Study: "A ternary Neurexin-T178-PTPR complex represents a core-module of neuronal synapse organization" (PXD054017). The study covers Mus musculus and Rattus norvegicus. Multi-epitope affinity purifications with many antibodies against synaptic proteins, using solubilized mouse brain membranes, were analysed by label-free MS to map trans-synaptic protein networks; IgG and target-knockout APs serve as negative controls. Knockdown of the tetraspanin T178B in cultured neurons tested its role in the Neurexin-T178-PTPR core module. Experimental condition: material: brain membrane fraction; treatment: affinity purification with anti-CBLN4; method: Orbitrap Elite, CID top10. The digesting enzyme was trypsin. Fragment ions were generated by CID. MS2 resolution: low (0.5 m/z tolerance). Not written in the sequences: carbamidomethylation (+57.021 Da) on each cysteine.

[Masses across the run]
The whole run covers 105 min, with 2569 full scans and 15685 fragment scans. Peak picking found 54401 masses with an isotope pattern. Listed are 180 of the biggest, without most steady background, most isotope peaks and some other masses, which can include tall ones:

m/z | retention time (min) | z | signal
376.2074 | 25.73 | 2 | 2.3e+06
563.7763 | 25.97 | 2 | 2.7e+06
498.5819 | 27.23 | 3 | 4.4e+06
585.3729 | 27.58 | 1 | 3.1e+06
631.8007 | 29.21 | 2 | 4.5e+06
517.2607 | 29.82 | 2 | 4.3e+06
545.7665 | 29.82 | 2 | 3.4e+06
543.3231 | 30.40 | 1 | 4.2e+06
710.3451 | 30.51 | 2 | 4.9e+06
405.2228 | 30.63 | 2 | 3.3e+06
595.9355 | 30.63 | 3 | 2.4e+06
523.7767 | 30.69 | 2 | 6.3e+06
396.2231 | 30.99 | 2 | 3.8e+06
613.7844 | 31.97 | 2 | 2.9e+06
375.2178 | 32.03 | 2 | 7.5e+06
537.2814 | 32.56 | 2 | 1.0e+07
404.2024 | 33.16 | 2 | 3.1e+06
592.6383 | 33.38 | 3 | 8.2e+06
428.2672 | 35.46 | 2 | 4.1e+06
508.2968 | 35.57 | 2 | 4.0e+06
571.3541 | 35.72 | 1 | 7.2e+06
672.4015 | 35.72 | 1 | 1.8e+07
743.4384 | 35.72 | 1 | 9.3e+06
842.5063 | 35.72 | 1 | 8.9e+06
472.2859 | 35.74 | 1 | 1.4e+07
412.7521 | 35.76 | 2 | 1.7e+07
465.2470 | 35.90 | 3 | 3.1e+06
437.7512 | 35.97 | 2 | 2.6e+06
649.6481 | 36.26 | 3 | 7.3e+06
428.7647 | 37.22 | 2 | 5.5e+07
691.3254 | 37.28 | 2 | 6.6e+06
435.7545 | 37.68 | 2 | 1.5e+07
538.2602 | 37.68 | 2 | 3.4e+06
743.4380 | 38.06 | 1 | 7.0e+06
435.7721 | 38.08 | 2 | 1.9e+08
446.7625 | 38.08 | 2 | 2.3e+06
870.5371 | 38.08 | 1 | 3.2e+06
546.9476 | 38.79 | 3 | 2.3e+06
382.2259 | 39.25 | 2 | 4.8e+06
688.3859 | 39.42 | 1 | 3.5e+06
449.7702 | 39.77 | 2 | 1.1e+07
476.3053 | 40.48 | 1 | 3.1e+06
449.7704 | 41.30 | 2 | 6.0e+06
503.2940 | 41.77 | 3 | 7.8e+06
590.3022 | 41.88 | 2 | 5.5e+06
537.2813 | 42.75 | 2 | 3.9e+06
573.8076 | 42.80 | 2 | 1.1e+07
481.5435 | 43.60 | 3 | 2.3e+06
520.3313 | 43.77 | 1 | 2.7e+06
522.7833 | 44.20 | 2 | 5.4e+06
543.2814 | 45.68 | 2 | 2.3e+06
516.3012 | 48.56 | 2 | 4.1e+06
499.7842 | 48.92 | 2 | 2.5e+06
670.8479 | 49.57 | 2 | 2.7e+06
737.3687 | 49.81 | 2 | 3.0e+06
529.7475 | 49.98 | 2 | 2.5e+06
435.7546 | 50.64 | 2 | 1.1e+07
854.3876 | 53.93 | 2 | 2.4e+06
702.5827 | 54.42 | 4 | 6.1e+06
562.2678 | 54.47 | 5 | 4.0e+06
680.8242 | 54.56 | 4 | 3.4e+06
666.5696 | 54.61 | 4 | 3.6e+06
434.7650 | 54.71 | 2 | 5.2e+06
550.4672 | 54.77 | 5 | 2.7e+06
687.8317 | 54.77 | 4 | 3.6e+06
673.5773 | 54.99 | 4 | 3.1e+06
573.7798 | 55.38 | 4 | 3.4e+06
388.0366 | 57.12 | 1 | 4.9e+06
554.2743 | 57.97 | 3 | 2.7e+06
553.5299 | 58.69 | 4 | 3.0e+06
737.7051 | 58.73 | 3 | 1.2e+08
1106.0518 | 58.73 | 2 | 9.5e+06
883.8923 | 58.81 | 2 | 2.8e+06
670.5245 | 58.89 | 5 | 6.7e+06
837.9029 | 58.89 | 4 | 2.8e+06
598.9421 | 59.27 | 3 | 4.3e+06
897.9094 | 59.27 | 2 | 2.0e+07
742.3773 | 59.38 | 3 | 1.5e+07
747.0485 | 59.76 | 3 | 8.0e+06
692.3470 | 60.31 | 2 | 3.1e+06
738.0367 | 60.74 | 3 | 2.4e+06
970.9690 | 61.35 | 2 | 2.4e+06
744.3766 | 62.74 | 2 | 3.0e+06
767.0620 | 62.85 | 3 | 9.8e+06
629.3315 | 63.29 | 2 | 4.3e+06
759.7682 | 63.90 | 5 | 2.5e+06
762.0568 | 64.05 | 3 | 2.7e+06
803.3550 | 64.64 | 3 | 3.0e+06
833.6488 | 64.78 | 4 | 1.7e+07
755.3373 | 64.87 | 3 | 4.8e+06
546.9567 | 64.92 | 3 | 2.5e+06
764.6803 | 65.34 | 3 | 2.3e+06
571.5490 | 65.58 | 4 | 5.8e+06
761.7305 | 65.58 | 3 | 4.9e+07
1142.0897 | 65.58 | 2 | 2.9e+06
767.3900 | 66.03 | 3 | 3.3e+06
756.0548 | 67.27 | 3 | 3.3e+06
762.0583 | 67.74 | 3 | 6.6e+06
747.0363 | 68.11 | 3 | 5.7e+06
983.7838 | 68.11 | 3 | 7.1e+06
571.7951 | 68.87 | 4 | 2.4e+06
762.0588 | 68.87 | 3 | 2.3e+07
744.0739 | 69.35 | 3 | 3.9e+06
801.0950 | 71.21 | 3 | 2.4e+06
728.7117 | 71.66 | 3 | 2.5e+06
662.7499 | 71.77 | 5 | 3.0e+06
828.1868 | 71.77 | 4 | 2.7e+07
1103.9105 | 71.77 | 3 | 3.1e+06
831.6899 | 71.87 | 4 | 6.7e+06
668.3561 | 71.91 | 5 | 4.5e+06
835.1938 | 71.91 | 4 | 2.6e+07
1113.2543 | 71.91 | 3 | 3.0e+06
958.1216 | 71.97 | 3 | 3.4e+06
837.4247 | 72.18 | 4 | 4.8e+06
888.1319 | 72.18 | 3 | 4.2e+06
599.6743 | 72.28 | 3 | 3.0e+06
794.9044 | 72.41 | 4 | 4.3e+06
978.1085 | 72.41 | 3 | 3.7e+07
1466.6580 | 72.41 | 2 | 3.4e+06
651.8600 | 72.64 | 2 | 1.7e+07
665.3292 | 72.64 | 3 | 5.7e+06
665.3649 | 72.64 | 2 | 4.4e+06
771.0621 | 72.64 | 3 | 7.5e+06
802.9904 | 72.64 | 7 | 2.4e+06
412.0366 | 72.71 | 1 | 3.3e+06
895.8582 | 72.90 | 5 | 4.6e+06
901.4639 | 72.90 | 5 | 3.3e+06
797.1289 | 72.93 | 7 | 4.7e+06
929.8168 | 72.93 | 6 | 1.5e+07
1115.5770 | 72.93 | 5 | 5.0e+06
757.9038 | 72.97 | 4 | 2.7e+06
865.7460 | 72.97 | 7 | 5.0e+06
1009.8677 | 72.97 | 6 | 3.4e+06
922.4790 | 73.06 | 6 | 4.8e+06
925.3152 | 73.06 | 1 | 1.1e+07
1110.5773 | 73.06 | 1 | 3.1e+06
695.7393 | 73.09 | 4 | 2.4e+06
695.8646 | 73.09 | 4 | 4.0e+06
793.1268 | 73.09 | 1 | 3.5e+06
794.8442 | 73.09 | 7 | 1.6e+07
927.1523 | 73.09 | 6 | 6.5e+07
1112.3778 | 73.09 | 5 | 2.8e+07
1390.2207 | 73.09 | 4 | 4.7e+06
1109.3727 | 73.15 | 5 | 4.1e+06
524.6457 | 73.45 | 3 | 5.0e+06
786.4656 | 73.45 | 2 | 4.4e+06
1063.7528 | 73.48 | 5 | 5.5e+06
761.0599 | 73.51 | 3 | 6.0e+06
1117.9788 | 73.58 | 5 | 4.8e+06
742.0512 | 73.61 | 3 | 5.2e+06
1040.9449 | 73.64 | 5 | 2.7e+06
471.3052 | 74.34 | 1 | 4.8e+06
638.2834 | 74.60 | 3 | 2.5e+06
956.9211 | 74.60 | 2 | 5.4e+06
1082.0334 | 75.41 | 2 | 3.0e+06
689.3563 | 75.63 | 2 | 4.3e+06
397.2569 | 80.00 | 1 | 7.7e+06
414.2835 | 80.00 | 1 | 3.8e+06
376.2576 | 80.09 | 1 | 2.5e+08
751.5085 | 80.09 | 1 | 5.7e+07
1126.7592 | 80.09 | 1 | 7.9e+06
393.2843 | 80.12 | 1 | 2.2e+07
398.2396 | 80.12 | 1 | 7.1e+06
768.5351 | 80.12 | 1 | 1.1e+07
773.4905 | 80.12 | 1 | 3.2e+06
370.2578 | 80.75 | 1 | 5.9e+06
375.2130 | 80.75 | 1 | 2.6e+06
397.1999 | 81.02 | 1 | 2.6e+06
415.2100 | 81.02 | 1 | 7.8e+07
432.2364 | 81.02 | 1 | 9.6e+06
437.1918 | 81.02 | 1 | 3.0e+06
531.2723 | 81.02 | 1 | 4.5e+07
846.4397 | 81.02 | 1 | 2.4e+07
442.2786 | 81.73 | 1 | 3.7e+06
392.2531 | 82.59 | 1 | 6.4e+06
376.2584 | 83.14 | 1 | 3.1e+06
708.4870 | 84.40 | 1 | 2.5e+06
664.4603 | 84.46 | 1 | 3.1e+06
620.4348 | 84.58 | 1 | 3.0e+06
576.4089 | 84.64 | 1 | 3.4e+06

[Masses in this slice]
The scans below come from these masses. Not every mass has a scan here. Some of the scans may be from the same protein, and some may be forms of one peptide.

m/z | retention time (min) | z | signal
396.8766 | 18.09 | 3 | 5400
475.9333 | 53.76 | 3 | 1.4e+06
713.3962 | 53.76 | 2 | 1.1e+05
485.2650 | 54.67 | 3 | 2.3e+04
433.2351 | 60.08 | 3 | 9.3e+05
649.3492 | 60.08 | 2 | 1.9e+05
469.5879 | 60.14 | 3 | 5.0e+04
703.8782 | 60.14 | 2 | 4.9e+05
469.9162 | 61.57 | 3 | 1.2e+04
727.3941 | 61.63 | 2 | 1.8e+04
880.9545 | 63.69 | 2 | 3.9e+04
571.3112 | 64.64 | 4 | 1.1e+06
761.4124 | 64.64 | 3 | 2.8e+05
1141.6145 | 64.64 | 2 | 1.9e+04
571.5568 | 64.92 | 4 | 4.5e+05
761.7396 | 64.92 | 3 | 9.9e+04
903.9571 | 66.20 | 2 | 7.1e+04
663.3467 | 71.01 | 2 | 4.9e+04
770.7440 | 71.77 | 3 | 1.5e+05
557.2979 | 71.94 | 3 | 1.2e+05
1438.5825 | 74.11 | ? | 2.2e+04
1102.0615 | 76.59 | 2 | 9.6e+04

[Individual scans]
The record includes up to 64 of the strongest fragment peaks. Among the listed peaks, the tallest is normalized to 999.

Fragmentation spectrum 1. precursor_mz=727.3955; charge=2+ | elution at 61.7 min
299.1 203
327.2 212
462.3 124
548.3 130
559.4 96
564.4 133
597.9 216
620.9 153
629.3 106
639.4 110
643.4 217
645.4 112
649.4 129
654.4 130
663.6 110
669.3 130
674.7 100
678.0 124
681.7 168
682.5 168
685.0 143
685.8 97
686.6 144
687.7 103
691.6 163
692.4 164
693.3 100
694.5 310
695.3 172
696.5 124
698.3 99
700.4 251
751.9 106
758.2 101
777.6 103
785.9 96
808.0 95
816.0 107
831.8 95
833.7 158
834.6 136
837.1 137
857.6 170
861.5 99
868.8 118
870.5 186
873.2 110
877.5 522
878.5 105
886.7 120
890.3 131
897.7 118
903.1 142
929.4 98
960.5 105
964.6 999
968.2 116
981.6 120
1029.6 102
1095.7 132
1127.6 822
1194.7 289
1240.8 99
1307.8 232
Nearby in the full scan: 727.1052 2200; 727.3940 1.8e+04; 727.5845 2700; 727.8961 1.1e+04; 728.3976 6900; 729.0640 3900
Top candidate: K[Formyl]GIYSFSFHVIK (possible); [Formyl]-KGIYSFSFHVIK (unlikely)
Explained peaks, taking the likeliest candidate:
327.2,b3
462.3,a4
559.4,b5-H2O
564.4,y9²⁺
620.9,y10²⁺
643.4,y5
649.4,y11²⁺
877.5,y7
878.5,y7 isotope
964.6,y8
1095.7,b9
1127.6,y9
1194.7,b10
1240.8,y10
1307.8,b11

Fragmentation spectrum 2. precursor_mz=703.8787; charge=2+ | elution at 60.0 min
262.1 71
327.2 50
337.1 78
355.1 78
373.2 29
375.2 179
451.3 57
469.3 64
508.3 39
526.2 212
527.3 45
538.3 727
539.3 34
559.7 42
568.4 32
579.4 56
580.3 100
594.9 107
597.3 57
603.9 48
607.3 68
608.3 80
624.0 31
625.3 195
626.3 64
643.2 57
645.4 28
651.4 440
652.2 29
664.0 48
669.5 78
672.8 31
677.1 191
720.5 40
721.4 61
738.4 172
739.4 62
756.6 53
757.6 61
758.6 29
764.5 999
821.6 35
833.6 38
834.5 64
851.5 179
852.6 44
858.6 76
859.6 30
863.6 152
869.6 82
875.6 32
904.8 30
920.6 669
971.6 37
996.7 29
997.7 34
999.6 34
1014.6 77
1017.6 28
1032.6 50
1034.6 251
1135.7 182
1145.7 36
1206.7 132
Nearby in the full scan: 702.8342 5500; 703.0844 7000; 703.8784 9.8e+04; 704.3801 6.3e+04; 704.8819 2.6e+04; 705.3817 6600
Top candidate: EAATNGVLLYLDK (confident)
Explained peaks:
262.1,y2
355.1,b4-H2O
373.2,b4
375.2,y3
469.3,b5-H2O
526.2,b6-H2O
538.3,y4
539.3,y4 isotope
568.4,y10²⁺
594.9,y11-H2O²⁺
603.9,y11²⁺
625.3,b7-H2O
651.4,y5
652.2,y5 isotope
738.4,b8-H2O
764.5,y6
851.5,b9-H2O
863.6,y7
869.6,b9
920.6,y8
1014.6,b10-H2O
1017.6,y9-NH3
1032.6,b10
1034.6,y9
1135.7,y10
1145.7,b11
1206.7,y11

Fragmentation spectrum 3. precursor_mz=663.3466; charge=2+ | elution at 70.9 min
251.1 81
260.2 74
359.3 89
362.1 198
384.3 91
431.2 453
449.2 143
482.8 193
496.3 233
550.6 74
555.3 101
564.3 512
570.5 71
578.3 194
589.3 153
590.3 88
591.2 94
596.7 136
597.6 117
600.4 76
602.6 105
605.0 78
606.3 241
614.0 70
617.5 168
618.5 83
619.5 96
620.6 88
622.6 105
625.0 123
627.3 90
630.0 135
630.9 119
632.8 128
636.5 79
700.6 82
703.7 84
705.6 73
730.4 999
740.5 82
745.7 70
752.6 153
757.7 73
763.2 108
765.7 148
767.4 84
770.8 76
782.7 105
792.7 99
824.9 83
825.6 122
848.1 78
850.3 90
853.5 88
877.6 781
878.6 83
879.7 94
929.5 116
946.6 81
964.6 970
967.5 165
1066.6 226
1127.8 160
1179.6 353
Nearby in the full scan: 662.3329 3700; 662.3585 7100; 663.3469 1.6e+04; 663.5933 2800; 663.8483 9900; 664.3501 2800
Top candidate: [Formyl]-GIYSFSFHVIK (probable)
Explained peaks:
260.2,y2
359.3,y3
362.1,b3
431.2,b4-H2O
449.2,b4
482.8,y8²⁺
496.3,y4
564.3,y9²⁺
578.3,b5-H2O
730.4,y6
877.6,y7
878.6,y7 isotope
946.6,y8-H2O
964.6,y8
967.5,b8
1066.6,b9
1127.8,y9
1179.6,b10

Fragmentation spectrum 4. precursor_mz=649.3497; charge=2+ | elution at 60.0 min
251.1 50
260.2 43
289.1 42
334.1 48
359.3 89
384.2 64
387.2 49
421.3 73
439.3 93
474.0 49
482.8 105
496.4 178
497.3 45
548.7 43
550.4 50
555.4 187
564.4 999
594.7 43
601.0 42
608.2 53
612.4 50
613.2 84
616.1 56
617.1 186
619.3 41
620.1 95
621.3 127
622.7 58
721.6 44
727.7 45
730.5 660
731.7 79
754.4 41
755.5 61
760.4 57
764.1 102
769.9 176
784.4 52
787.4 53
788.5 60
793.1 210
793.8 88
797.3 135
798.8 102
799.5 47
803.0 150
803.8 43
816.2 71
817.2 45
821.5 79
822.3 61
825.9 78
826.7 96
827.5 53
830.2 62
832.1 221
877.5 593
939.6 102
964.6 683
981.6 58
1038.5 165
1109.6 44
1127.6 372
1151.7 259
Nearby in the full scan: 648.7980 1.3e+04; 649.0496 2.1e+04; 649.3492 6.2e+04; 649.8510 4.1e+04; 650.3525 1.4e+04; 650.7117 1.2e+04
Against scan 3, this peptide measures about 27.99 Da lighter. Recurring here: scan 3's y3, y4, y6, y7, y8, y8²⁺, y9 and y9²⁺. Shifted by that mass: scan 3's b3 to 334.1, b4 to 421.3, b8 to 939.6, b9 to 1038.5, b10 to 1151.7.
Top candidate: GIYSFSFHVIK (confident)
Explained peaks:
260.2,y2
334.1,b3
359.3,y3
421.3,b4
439.3,y7²⁺
482.8,y8²⁺
496.4,y4
497.3,y4 isotope
550.4,b5-H2O
555.4,y9-H2O²⁺
564.4,y9²⁺
730.5,y6
784.4,b7-H2O
877.5,y7
939.6,b8
964.6,y8
1038.5,b9
1109.6,y9-H2O
1127.6,y9
1151.7,b10

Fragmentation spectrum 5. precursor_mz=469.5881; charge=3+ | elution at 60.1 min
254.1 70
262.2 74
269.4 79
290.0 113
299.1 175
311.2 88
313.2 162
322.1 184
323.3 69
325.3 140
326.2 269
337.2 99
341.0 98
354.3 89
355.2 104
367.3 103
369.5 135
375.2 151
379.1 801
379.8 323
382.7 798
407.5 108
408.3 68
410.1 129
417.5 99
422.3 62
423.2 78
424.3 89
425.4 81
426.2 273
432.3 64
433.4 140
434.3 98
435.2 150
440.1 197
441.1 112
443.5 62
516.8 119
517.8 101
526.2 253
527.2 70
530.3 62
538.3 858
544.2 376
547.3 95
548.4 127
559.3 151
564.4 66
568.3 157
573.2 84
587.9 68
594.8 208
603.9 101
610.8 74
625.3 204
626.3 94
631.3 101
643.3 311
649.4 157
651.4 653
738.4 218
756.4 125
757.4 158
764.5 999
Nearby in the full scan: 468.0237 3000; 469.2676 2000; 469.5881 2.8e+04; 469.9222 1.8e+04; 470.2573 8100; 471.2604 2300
The same neutral mass as scan 2, in a different charge state and at about the same time. Recurring here: that scan's y2, y3, y4, y5, y6, y10²⁺ and y11²⁺.
Top candidate: EAATNGVLLYLDK (confident)
Explained peaks:
254.1,b3-H2O
262.2,y2
322.1,b7²⁺
375.2,y3
379.1,b8²⁺
382.7,y6²⁺
423.2,y7-H2O²⁺
432.3,y7²⁺
435.2,b9²⁺
516.8,b10²⁺
526.2,b6-H2O
538.3,y4
544.2,b6
564.4,b11-H2O²⁺
568.3,y10²⁺
573.2,b11²⁺
603.9,y11²⁺
643.3,b7
651.4,y5
738.4,b8-H2O
756.4,b8
764.5,y6

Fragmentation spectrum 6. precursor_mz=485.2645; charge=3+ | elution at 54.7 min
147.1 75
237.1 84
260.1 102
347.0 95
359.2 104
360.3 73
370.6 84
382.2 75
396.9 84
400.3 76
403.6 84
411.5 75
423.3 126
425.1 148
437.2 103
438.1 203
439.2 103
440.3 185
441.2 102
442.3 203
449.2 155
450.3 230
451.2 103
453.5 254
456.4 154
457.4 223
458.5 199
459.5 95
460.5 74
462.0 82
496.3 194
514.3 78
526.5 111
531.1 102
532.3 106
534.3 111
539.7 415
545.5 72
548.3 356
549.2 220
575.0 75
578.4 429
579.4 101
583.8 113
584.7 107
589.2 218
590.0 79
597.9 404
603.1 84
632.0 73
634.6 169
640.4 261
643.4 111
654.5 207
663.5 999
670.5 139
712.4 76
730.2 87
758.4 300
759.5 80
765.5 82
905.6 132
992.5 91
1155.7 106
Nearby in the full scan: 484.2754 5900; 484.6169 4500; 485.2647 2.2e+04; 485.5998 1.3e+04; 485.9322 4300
Relative to scan 3, the neutral mass is about 128.09 Da heavier. Recurring here: scan 3's y2, y3 and y4.
Top candidate: KGIYSFS[Formyl]FHVIK (probable)
Explained peaks:
147.1,y1
260.1,y2
359.2,y3
453.5,y7²⁺
496.3,y4
532.3,b5-NH3
539.7,b9-H2O²⁺ or b9-NH3²⁺
548.3,b9²⁺
578.4,y9²⁺
597.9,b10²⁺
643.4,y5
654.5,b11²⁺ or y11-H2O²⁺
663.5,y11²⁺
758.4,y6
759.5,y6 isotope
905.6,y7
992.5,y8
1155.7,y9

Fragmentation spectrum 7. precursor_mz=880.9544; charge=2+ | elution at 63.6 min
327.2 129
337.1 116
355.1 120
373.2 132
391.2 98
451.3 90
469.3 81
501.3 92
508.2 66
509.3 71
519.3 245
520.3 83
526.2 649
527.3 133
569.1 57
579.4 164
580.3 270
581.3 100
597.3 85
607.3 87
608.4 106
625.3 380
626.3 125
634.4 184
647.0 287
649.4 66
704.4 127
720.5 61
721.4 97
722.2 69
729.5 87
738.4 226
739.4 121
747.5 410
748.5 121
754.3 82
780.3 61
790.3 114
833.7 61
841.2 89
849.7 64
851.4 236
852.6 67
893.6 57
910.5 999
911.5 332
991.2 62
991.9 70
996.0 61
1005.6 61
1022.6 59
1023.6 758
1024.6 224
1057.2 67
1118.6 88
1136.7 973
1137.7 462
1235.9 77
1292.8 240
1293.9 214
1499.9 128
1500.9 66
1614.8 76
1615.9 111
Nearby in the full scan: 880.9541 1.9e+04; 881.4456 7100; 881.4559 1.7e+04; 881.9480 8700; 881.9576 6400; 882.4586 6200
Top candidate: not identified

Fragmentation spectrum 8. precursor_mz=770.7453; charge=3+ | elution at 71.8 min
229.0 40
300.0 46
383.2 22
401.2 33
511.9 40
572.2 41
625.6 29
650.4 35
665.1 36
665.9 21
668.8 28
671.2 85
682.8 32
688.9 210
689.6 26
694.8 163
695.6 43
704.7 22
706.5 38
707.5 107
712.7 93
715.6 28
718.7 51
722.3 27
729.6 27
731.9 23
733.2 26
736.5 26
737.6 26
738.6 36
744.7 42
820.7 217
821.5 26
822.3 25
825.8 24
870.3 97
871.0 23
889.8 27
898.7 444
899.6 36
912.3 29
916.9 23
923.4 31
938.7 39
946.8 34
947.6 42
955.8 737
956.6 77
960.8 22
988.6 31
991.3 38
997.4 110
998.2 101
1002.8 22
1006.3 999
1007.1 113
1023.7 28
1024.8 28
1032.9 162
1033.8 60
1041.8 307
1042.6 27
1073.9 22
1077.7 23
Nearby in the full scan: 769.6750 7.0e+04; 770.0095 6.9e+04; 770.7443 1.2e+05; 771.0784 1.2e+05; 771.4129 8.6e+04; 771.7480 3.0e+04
Top candidate: [Formyl]-EAATNGVLLYLDKEDKVYLK (probable)
Explained peaks:
229.0,b2
300.0,b3
401.2,b4
572.2,b6
650.4,y5
671.2,b7
688.9,y18-H2O³⁺
694.8,y18³⁺
707.5,y11²⁺
712.7,y19-H2O³⁺ or y19-NH3³⁺
820.7,y13²⁺
870.3,y14²⁺
898.7,y15²⁺
955.8,y16²⁺
997.4,y17-H2O²⁺ or y17-NH3²⁺
1006.3,y17²⁺
1032.9,y18-H2O²⁺ or y18-NH3²⁺
1041.8,y18²⁺

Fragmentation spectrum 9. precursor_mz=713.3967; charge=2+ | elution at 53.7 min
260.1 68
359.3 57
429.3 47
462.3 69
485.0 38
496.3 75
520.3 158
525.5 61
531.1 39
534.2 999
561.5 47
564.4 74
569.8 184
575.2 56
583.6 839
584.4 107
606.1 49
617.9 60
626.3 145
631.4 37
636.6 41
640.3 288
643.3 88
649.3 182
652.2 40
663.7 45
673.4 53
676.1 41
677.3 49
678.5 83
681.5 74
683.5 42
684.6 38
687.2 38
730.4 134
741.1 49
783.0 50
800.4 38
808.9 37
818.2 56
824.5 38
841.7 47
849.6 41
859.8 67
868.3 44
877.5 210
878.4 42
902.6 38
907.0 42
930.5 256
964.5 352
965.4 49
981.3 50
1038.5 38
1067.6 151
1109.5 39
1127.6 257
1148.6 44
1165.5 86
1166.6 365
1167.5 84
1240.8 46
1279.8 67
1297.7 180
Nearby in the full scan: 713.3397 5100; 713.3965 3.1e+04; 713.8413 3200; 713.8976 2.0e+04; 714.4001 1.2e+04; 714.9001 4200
Relative to scan 6, the neutral mass is about 27.99 Da lighter. Shared peaks include scan 6's y2, y3, y4 and y5. Moved by the same mass, divided by the ion's charge: that scan's b9²⁺ to 534.2, b10²⁺ to 583.6, y6 to 730.4, y7 to 877.5, y8 to 964.5.
Top candidate: KGIYSFSFHVIK (confident)
Explained peaks:
260.1,y2
359.3,y3
462.3,b4
496.3,y4
534.2,b9²⁺
564.4,y9²⁺
583.6,b10²⁺
626.3,y5-NH3
640.3,b11²⁺ or y11-H2O²⁺
643.3,y5
649.3,y11²⁺
678.5,b6-H2O
730.4,y6
877.5,y7
878.4,y7 isotope
930.5,b8
964.5,y8
965.4,y8 isotope
1067.6,b9
1109.5,y9-H2O
1127.6,y9
1148.6,b10-H2O
1166.6,b10
1167.5,b10 isotope
1240.8,y10
1297.7,y11

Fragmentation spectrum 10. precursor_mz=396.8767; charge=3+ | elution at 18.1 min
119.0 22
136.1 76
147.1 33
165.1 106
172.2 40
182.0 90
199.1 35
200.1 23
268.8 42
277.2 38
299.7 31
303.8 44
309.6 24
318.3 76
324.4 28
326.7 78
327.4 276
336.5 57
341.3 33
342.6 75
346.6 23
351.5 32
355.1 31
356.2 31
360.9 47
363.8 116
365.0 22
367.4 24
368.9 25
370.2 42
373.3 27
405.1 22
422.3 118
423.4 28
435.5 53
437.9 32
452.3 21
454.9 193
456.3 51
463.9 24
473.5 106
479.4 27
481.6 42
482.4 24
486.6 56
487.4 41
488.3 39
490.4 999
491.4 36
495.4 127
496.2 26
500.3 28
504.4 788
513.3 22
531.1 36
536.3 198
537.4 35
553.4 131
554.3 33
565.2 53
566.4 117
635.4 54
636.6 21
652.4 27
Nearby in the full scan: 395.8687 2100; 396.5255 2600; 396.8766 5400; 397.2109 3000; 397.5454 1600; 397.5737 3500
Top candidate: not identified

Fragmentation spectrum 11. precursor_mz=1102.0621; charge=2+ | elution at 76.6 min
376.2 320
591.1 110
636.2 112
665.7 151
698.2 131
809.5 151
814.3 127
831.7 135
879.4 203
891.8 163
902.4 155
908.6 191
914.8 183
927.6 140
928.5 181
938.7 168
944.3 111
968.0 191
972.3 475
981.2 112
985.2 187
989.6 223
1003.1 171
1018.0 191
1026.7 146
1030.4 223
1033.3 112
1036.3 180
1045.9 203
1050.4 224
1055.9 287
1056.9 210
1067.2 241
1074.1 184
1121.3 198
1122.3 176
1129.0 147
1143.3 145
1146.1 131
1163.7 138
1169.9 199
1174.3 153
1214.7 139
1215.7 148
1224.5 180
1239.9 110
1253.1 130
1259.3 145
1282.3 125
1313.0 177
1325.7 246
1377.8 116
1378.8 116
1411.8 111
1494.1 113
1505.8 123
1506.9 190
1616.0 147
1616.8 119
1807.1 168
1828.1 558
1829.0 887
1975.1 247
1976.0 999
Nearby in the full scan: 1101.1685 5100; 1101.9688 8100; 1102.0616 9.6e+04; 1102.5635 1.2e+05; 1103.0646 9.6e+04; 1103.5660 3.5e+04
Top candidate: GNLLGGWQYSTFSGFLVFPL (probable)
Explained peaks:
376.2,y3
809.5,b8-NH3
879.4,y8
972.3,b9-NH3
989.6,b9
1026.7,y9
1214.7,y11
1377.8,y12
1378.8,y12 isotope
1411.8,b13
1505.8,y13
1616.0,b15
1616.8,b15 isotope
1828.1,b17
1975.1,b18

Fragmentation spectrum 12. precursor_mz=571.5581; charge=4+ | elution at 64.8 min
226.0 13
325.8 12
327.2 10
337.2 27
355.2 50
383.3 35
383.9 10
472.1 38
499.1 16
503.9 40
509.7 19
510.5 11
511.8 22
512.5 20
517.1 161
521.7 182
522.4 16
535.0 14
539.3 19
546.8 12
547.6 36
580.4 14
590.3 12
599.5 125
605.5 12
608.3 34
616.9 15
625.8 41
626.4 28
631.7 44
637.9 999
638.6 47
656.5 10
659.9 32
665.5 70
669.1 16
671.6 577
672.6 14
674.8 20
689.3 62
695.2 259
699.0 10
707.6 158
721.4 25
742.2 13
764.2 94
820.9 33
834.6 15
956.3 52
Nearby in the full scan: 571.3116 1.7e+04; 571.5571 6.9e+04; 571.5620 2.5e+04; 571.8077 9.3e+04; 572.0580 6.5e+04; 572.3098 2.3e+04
Top candidate: EAATN[Deamidated]GVLLYLDKEDKVYLK (probable)
Explained peaks:
355.2,b4-H2O
383.3,y6²⁺
472.1,y11³⁺
511.8,y8²⁺
517.1,b10²⁺ or a6
547.6,y13³⁺
599.5,y15³⁺
625.8,y10²⁺
637.9,y16³⁺
671.6,y17³⁺
695.2,y18³⁺ or b13²⁺
707.6,y11²⁺
764.2,y12²⁺
956.3,y16²⁺

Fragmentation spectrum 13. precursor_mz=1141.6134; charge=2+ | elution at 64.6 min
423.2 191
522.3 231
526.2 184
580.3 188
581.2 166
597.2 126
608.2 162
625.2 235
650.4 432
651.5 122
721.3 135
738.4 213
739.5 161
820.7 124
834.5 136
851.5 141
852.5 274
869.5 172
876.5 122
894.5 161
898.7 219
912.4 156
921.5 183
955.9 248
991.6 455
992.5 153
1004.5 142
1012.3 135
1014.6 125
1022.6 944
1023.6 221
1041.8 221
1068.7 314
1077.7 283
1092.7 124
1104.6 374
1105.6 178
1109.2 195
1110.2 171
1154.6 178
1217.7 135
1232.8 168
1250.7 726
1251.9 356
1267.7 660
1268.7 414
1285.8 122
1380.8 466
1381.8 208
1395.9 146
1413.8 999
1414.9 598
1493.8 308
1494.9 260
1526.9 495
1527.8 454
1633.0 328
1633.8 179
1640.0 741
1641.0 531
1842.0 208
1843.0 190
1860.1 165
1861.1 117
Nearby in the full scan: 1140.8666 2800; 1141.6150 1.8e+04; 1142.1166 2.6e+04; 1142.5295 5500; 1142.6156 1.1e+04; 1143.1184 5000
Against scan 8, the neutral mass is about 28.00 Da lighter. The peaks in common include that scan's y5, y13²⁺, y15²⁺ and y18²⁺.
Top candidate: EAATNGVLLYLDKEDKVYLK (confident)
Explained peaks:
423.2,y3
522.3,y4
526.2,b6-H2O
650.4,y5
651.5,y5 isotope
738.4,b8-H2O
820.7,y13²⁺
851.5,b9-H2O
852.5,b9-NH3
869.5,b9
876.5,y7-H2O
894.5,y7
898.7,y15²⁺
1012.3,b18²⁺
1014.6,b10-H2O
1022.6,y8
1023.6,y8 isotope
1041.8,y18²⁺
1068.7,b19²⁺
1250.7,y10
1251.9,y10 isotope
1395.9,y11-H2O
1413.8,y11
1414.9,y11 isotope
1526.9,y12
1527.8,y12 isotope
1633.0,b15
1633.8,b15 isotope
1640.0,y13
1641.0,y13 isotope
1842.0,b17-H2O
1843.0,b17-H2O isotope
1860.1,b17
1861.1,b17 isotope

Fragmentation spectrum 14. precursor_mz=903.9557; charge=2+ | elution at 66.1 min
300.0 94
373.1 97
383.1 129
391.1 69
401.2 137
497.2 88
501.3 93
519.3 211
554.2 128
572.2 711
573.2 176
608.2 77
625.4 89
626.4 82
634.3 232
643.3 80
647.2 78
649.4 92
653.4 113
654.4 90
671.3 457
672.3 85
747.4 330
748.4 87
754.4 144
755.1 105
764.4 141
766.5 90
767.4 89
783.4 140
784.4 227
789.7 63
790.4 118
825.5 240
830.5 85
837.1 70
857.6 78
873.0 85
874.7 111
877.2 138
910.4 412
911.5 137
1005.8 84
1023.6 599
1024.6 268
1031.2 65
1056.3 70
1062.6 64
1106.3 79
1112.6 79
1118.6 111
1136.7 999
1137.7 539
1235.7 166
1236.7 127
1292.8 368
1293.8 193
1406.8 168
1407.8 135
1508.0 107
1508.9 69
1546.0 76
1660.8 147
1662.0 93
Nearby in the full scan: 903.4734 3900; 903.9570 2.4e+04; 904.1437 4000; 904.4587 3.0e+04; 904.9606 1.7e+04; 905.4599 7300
Against scan 8, this peptide measures about 503.32 Da lighter. Shared peaks include scan 8's b3, b4, b6 and b7. Shifted by that mass, divided by the ion's charge: scan 8's y15²⁺ to 647.2 (y11²⁺ here), y17²⁺ to 754.4 (y13²⁺ here), y18²⁺ to 790.4 (y14²⁺ here).
Top candidate: [Formyl]-EAATNGVLLYLDKEDK (probable)
Explained peaks:
300.0,b3
373.1,a4 or y3-H2O
383.1,b4-H2O
391.1,y3
401.2,b4
497.2,b5-H2O
501.3,y4-H2O
519.3,y4
554.2,b6-H2O
572.2,b6
573.2,b6 isotope
634.3,y5
643.3,a7
647.2,y11²⁺
653.4,b7-H2O
671.3,b7
672.3,b7 isotope
747.4,y6
748.4,y6 isotope
754.4,y13²⁺
784.4,b8
790.4,y14²⁺
825.5,y15²⁺
910.4,y7
911.5,y7 isotope
1023.6,y8
1024.6,y8 isotope
1118.6,y9-H2O
1136.7,y9
1137.7,y9 isotope
1235.7,y10
1236.7,y10 isotope
1292.8,y11
1293.8,y11 isotope
1406.8,y12
1407.8,y12 isotope
1546.0,b14
1660.8,b15
1662.0,b15 isotope

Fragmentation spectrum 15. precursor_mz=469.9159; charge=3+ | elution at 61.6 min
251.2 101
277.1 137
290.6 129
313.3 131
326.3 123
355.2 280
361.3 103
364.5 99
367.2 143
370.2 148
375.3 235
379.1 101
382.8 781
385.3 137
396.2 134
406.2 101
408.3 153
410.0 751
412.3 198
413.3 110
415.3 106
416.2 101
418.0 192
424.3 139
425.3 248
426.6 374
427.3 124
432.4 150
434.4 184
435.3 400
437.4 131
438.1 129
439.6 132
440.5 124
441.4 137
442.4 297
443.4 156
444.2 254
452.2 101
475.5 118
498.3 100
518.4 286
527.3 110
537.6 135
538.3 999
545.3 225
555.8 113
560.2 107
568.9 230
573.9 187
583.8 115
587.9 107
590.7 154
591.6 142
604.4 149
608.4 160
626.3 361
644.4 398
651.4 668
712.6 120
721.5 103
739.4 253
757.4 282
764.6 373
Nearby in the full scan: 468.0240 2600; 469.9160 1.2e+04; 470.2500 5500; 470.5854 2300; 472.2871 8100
Against scan 2, this peptide measures about 0.98 Da heavier. Shared peaks include scan 2's y3, y4, y5, y6, y10²⁺ and y11²⁺.
Top candidate: EAATN[Deamidated]GVLLYLDK (confident)
Explained peaks:
355.2,b4-H2O
375.3,y3
382.8,y6²⁺
432.4,y7²⁺
518.4,y9²⁺
538.3,y4
545.3,b6
568.9,y10²⁺
573.9,b11²⁺
604.4,y11²⁺
626.3,b7-H2O
644.4,b7
651.4,y5
757.4,b8
764.6,y6

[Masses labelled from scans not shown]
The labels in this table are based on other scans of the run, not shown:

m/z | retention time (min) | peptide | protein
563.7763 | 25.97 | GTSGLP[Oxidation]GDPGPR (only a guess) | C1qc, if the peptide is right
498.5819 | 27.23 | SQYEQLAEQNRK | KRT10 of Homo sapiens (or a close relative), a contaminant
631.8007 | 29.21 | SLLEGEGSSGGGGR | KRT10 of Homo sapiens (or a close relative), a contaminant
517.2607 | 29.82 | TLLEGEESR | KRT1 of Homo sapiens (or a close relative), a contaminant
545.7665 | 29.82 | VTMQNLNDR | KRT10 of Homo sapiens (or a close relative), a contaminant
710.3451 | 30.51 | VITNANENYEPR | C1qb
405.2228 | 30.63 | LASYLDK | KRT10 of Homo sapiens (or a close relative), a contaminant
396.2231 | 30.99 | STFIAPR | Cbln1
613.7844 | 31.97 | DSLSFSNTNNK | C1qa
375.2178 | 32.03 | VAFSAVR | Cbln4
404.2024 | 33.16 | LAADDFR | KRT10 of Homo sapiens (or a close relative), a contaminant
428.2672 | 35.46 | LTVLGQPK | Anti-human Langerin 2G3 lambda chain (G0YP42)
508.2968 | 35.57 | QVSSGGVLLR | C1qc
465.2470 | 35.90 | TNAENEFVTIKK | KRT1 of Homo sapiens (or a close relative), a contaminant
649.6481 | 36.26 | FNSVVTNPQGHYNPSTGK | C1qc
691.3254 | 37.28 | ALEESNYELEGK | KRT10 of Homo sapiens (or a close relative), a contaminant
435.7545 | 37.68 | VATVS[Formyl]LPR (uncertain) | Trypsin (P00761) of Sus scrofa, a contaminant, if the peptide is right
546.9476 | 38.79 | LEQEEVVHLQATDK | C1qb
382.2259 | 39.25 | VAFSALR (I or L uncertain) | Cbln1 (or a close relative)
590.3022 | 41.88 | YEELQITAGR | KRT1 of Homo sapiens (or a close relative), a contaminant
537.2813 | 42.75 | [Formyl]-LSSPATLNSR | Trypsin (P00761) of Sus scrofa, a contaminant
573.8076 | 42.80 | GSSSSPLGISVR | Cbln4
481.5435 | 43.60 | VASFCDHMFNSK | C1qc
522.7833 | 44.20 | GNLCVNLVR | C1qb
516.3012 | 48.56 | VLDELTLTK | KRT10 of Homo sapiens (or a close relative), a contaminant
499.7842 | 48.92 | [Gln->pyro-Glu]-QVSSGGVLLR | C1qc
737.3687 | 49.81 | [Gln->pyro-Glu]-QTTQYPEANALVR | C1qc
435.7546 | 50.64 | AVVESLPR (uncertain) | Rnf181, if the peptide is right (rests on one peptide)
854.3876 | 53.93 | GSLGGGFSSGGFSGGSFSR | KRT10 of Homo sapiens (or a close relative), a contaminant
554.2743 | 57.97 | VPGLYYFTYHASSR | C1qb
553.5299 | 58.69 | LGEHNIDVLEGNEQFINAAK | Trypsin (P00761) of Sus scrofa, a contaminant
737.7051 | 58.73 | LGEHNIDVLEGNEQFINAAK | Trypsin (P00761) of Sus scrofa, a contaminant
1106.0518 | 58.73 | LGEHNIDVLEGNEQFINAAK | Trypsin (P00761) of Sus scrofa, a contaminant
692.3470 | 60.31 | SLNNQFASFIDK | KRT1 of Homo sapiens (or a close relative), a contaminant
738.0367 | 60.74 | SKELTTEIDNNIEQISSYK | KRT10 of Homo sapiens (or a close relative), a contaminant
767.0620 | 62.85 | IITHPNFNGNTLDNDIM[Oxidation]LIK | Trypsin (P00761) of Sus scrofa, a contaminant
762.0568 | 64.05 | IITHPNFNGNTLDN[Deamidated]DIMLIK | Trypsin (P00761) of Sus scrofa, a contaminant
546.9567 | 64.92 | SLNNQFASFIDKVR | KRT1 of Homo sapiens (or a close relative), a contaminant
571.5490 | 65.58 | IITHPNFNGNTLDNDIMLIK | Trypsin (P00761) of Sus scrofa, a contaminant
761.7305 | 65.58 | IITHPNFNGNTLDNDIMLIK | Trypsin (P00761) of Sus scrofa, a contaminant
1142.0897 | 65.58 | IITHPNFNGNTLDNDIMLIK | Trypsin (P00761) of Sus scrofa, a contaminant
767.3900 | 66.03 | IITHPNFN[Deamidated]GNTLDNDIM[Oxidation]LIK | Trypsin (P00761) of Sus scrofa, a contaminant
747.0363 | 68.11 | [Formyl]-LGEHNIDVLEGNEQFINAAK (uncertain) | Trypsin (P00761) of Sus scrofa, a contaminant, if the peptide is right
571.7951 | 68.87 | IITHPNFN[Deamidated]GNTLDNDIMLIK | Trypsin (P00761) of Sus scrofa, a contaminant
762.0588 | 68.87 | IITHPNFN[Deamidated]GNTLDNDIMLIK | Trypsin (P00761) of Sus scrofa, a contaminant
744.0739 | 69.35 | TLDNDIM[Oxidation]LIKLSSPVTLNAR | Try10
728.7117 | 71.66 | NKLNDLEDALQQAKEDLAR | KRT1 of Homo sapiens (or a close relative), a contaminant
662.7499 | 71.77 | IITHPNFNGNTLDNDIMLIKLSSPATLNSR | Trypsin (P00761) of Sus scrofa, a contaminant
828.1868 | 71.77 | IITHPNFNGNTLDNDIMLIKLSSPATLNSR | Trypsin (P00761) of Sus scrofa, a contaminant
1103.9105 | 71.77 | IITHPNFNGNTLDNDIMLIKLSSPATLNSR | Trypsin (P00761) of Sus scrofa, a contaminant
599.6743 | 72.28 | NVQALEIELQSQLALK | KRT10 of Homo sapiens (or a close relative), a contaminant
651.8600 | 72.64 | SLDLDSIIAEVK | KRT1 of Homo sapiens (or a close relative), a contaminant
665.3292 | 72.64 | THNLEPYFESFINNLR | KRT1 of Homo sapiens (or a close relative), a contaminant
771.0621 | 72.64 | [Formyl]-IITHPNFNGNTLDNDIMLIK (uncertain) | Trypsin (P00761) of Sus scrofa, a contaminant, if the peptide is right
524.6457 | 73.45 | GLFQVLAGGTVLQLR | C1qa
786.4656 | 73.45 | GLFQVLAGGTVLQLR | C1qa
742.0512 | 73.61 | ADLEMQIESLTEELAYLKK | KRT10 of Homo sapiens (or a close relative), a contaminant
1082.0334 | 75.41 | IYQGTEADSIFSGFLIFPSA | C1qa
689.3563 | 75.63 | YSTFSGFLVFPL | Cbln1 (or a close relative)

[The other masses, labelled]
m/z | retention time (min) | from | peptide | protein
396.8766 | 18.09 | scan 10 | unknown | -
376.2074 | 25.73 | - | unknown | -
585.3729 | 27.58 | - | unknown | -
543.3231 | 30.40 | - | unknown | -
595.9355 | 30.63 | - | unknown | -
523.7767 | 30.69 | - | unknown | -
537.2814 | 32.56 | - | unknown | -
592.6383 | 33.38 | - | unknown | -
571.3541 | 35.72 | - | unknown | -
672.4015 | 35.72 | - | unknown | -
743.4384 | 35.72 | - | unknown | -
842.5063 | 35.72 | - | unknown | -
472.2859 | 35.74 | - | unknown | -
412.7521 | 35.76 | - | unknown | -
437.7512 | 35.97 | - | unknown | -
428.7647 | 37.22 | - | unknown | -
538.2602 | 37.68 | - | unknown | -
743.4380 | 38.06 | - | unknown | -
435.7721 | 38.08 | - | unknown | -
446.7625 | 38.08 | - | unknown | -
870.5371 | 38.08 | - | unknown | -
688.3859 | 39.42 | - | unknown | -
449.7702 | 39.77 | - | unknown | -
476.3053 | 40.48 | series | likely an ethoxylated polymer, one of a series 44.026 Da apart in neutral mass | -
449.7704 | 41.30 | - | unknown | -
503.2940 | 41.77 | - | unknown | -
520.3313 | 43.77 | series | likely an ethoxylated polymer, one of a series 44.026 Da apart in neutral mass | -
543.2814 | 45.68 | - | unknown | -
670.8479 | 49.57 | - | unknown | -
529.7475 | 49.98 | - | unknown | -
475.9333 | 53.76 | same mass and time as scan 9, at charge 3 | KGIYSFSFHVIK | Cbln4
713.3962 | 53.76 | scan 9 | KGIYSFSFHVIK | Cbln4
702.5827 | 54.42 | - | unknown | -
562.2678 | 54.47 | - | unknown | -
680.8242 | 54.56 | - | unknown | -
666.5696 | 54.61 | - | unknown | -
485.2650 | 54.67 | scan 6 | KGIYSFS[Formyl]FHVIK | Cbln4
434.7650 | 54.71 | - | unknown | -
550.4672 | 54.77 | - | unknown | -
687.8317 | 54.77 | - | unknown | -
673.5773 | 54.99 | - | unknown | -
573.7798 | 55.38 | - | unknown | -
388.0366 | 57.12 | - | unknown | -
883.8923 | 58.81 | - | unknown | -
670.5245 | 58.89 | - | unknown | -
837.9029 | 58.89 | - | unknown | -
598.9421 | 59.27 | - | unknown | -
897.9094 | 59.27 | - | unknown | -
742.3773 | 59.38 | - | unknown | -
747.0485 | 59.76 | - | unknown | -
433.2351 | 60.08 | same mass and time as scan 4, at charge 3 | GIYSFSFHVIK | Cbln4
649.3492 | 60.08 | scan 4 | GIYSFSFHVIK | Cbln4
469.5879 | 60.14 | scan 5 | EAATNGVLLYLDK | Cbln4
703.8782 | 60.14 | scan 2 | EAATNGVLLYLDK | Cbln4
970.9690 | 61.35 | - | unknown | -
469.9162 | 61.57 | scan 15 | EAATN[Deamidated]GVLLYLDK | Cbln4
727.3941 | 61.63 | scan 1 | K[Formyl]GIYSFSFHVIK (site uncertain) | Cbln4
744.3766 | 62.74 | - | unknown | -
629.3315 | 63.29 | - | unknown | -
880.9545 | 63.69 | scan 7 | unknown | -
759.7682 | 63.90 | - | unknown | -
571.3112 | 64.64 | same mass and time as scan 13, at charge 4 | EAATNGVLLYLDKEDKVYLK | Cbln4
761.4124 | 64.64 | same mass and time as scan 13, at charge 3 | EAATNGVLLYLDKEDKVYLK | Cbln4
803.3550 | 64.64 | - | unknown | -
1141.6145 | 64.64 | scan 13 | EAATNGVLLYLDKEDKVYLK | Cbln4
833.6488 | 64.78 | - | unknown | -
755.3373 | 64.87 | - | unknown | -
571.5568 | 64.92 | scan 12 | EAATN[Deamidated]GVLLYLDKEDKVYLK | Cbln4
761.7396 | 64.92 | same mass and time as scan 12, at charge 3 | EAATN[Deamidated]GVLLYLDKEDKVYLK | Cbln4
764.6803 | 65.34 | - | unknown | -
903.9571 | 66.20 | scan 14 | [Formyl]-EAATNGVLLYLDKEDK | Cbln4
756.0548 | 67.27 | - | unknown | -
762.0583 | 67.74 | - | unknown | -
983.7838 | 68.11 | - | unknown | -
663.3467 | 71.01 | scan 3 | [Formyl]-GIYSFSFHVIK | Cbln4
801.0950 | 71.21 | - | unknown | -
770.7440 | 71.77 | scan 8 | [Formyl]-EAATNGVLLYLDKEDKVYLK | Cbln4
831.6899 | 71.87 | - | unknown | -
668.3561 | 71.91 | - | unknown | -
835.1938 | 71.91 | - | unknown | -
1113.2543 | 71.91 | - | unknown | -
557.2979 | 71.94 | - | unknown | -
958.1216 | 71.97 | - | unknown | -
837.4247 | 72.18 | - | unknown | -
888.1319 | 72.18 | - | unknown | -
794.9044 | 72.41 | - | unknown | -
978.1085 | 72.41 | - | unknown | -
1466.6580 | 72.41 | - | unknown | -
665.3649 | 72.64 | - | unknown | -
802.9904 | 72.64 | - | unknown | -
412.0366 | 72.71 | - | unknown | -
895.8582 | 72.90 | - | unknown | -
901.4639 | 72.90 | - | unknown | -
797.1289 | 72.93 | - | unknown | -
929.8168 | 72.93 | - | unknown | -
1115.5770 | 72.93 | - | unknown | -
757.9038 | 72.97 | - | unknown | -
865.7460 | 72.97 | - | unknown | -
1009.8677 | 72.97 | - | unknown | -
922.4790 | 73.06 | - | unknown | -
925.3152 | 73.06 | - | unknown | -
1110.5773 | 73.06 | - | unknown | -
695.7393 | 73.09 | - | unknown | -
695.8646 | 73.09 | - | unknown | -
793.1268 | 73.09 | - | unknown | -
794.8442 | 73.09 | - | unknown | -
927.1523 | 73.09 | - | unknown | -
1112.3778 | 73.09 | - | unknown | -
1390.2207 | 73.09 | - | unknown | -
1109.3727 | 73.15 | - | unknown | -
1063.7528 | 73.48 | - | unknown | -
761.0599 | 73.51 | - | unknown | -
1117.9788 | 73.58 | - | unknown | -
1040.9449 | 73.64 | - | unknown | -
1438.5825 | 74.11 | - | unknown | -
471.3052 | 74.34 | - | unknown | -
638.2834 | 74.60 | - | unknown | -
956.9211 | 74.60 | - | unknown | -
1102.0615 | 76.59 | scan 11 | GNLLGGWQYSTFSGFLVFPL | Cbln4
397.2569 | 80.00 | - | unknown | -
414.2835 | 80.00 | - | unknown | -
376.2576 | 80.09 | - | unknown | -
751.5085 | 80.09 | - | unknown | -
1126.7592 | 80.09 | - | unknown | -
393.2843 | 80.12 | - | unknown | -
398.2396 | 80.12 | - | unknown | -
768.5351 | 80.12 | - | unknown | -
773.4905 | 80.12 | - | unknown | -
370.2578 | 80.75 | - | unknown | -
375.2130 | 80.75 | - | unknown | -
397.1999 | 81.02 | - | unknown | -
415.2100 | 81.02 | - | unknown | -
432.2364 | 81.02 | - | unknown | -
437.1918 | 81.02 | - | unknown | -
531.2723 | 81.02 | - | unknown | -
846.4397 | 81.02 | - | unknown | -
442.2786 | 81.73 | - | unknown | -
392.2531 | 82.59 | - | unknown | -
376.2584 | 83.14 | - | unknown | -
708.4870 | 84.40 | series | likely an ethoxylated polymer, one of a series 44.026 Da apart in neutral mass | -
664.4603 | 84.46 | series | likely an ethoxylated polymer, one of a series 44.026 Da apart in neutral mass | -
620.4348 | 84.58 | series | likely an ethoxylated polymer, one of a series 44.026 Da apart in neutral mass | -
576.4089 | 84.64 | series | likely an ethoxylated polymer, one of a series 44.026 Da apart in neutral mass | -

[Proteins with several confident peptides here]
- Scans 1, 2, 3, 4, 5, 6, 8, 9, 11, 12, 13, 14 and 15: 6 peptides of Cerebellin-4 (Cbln4, Q8BME9). These scans cover residues 114-125, 156-175 and 179-198 of its 198 residues.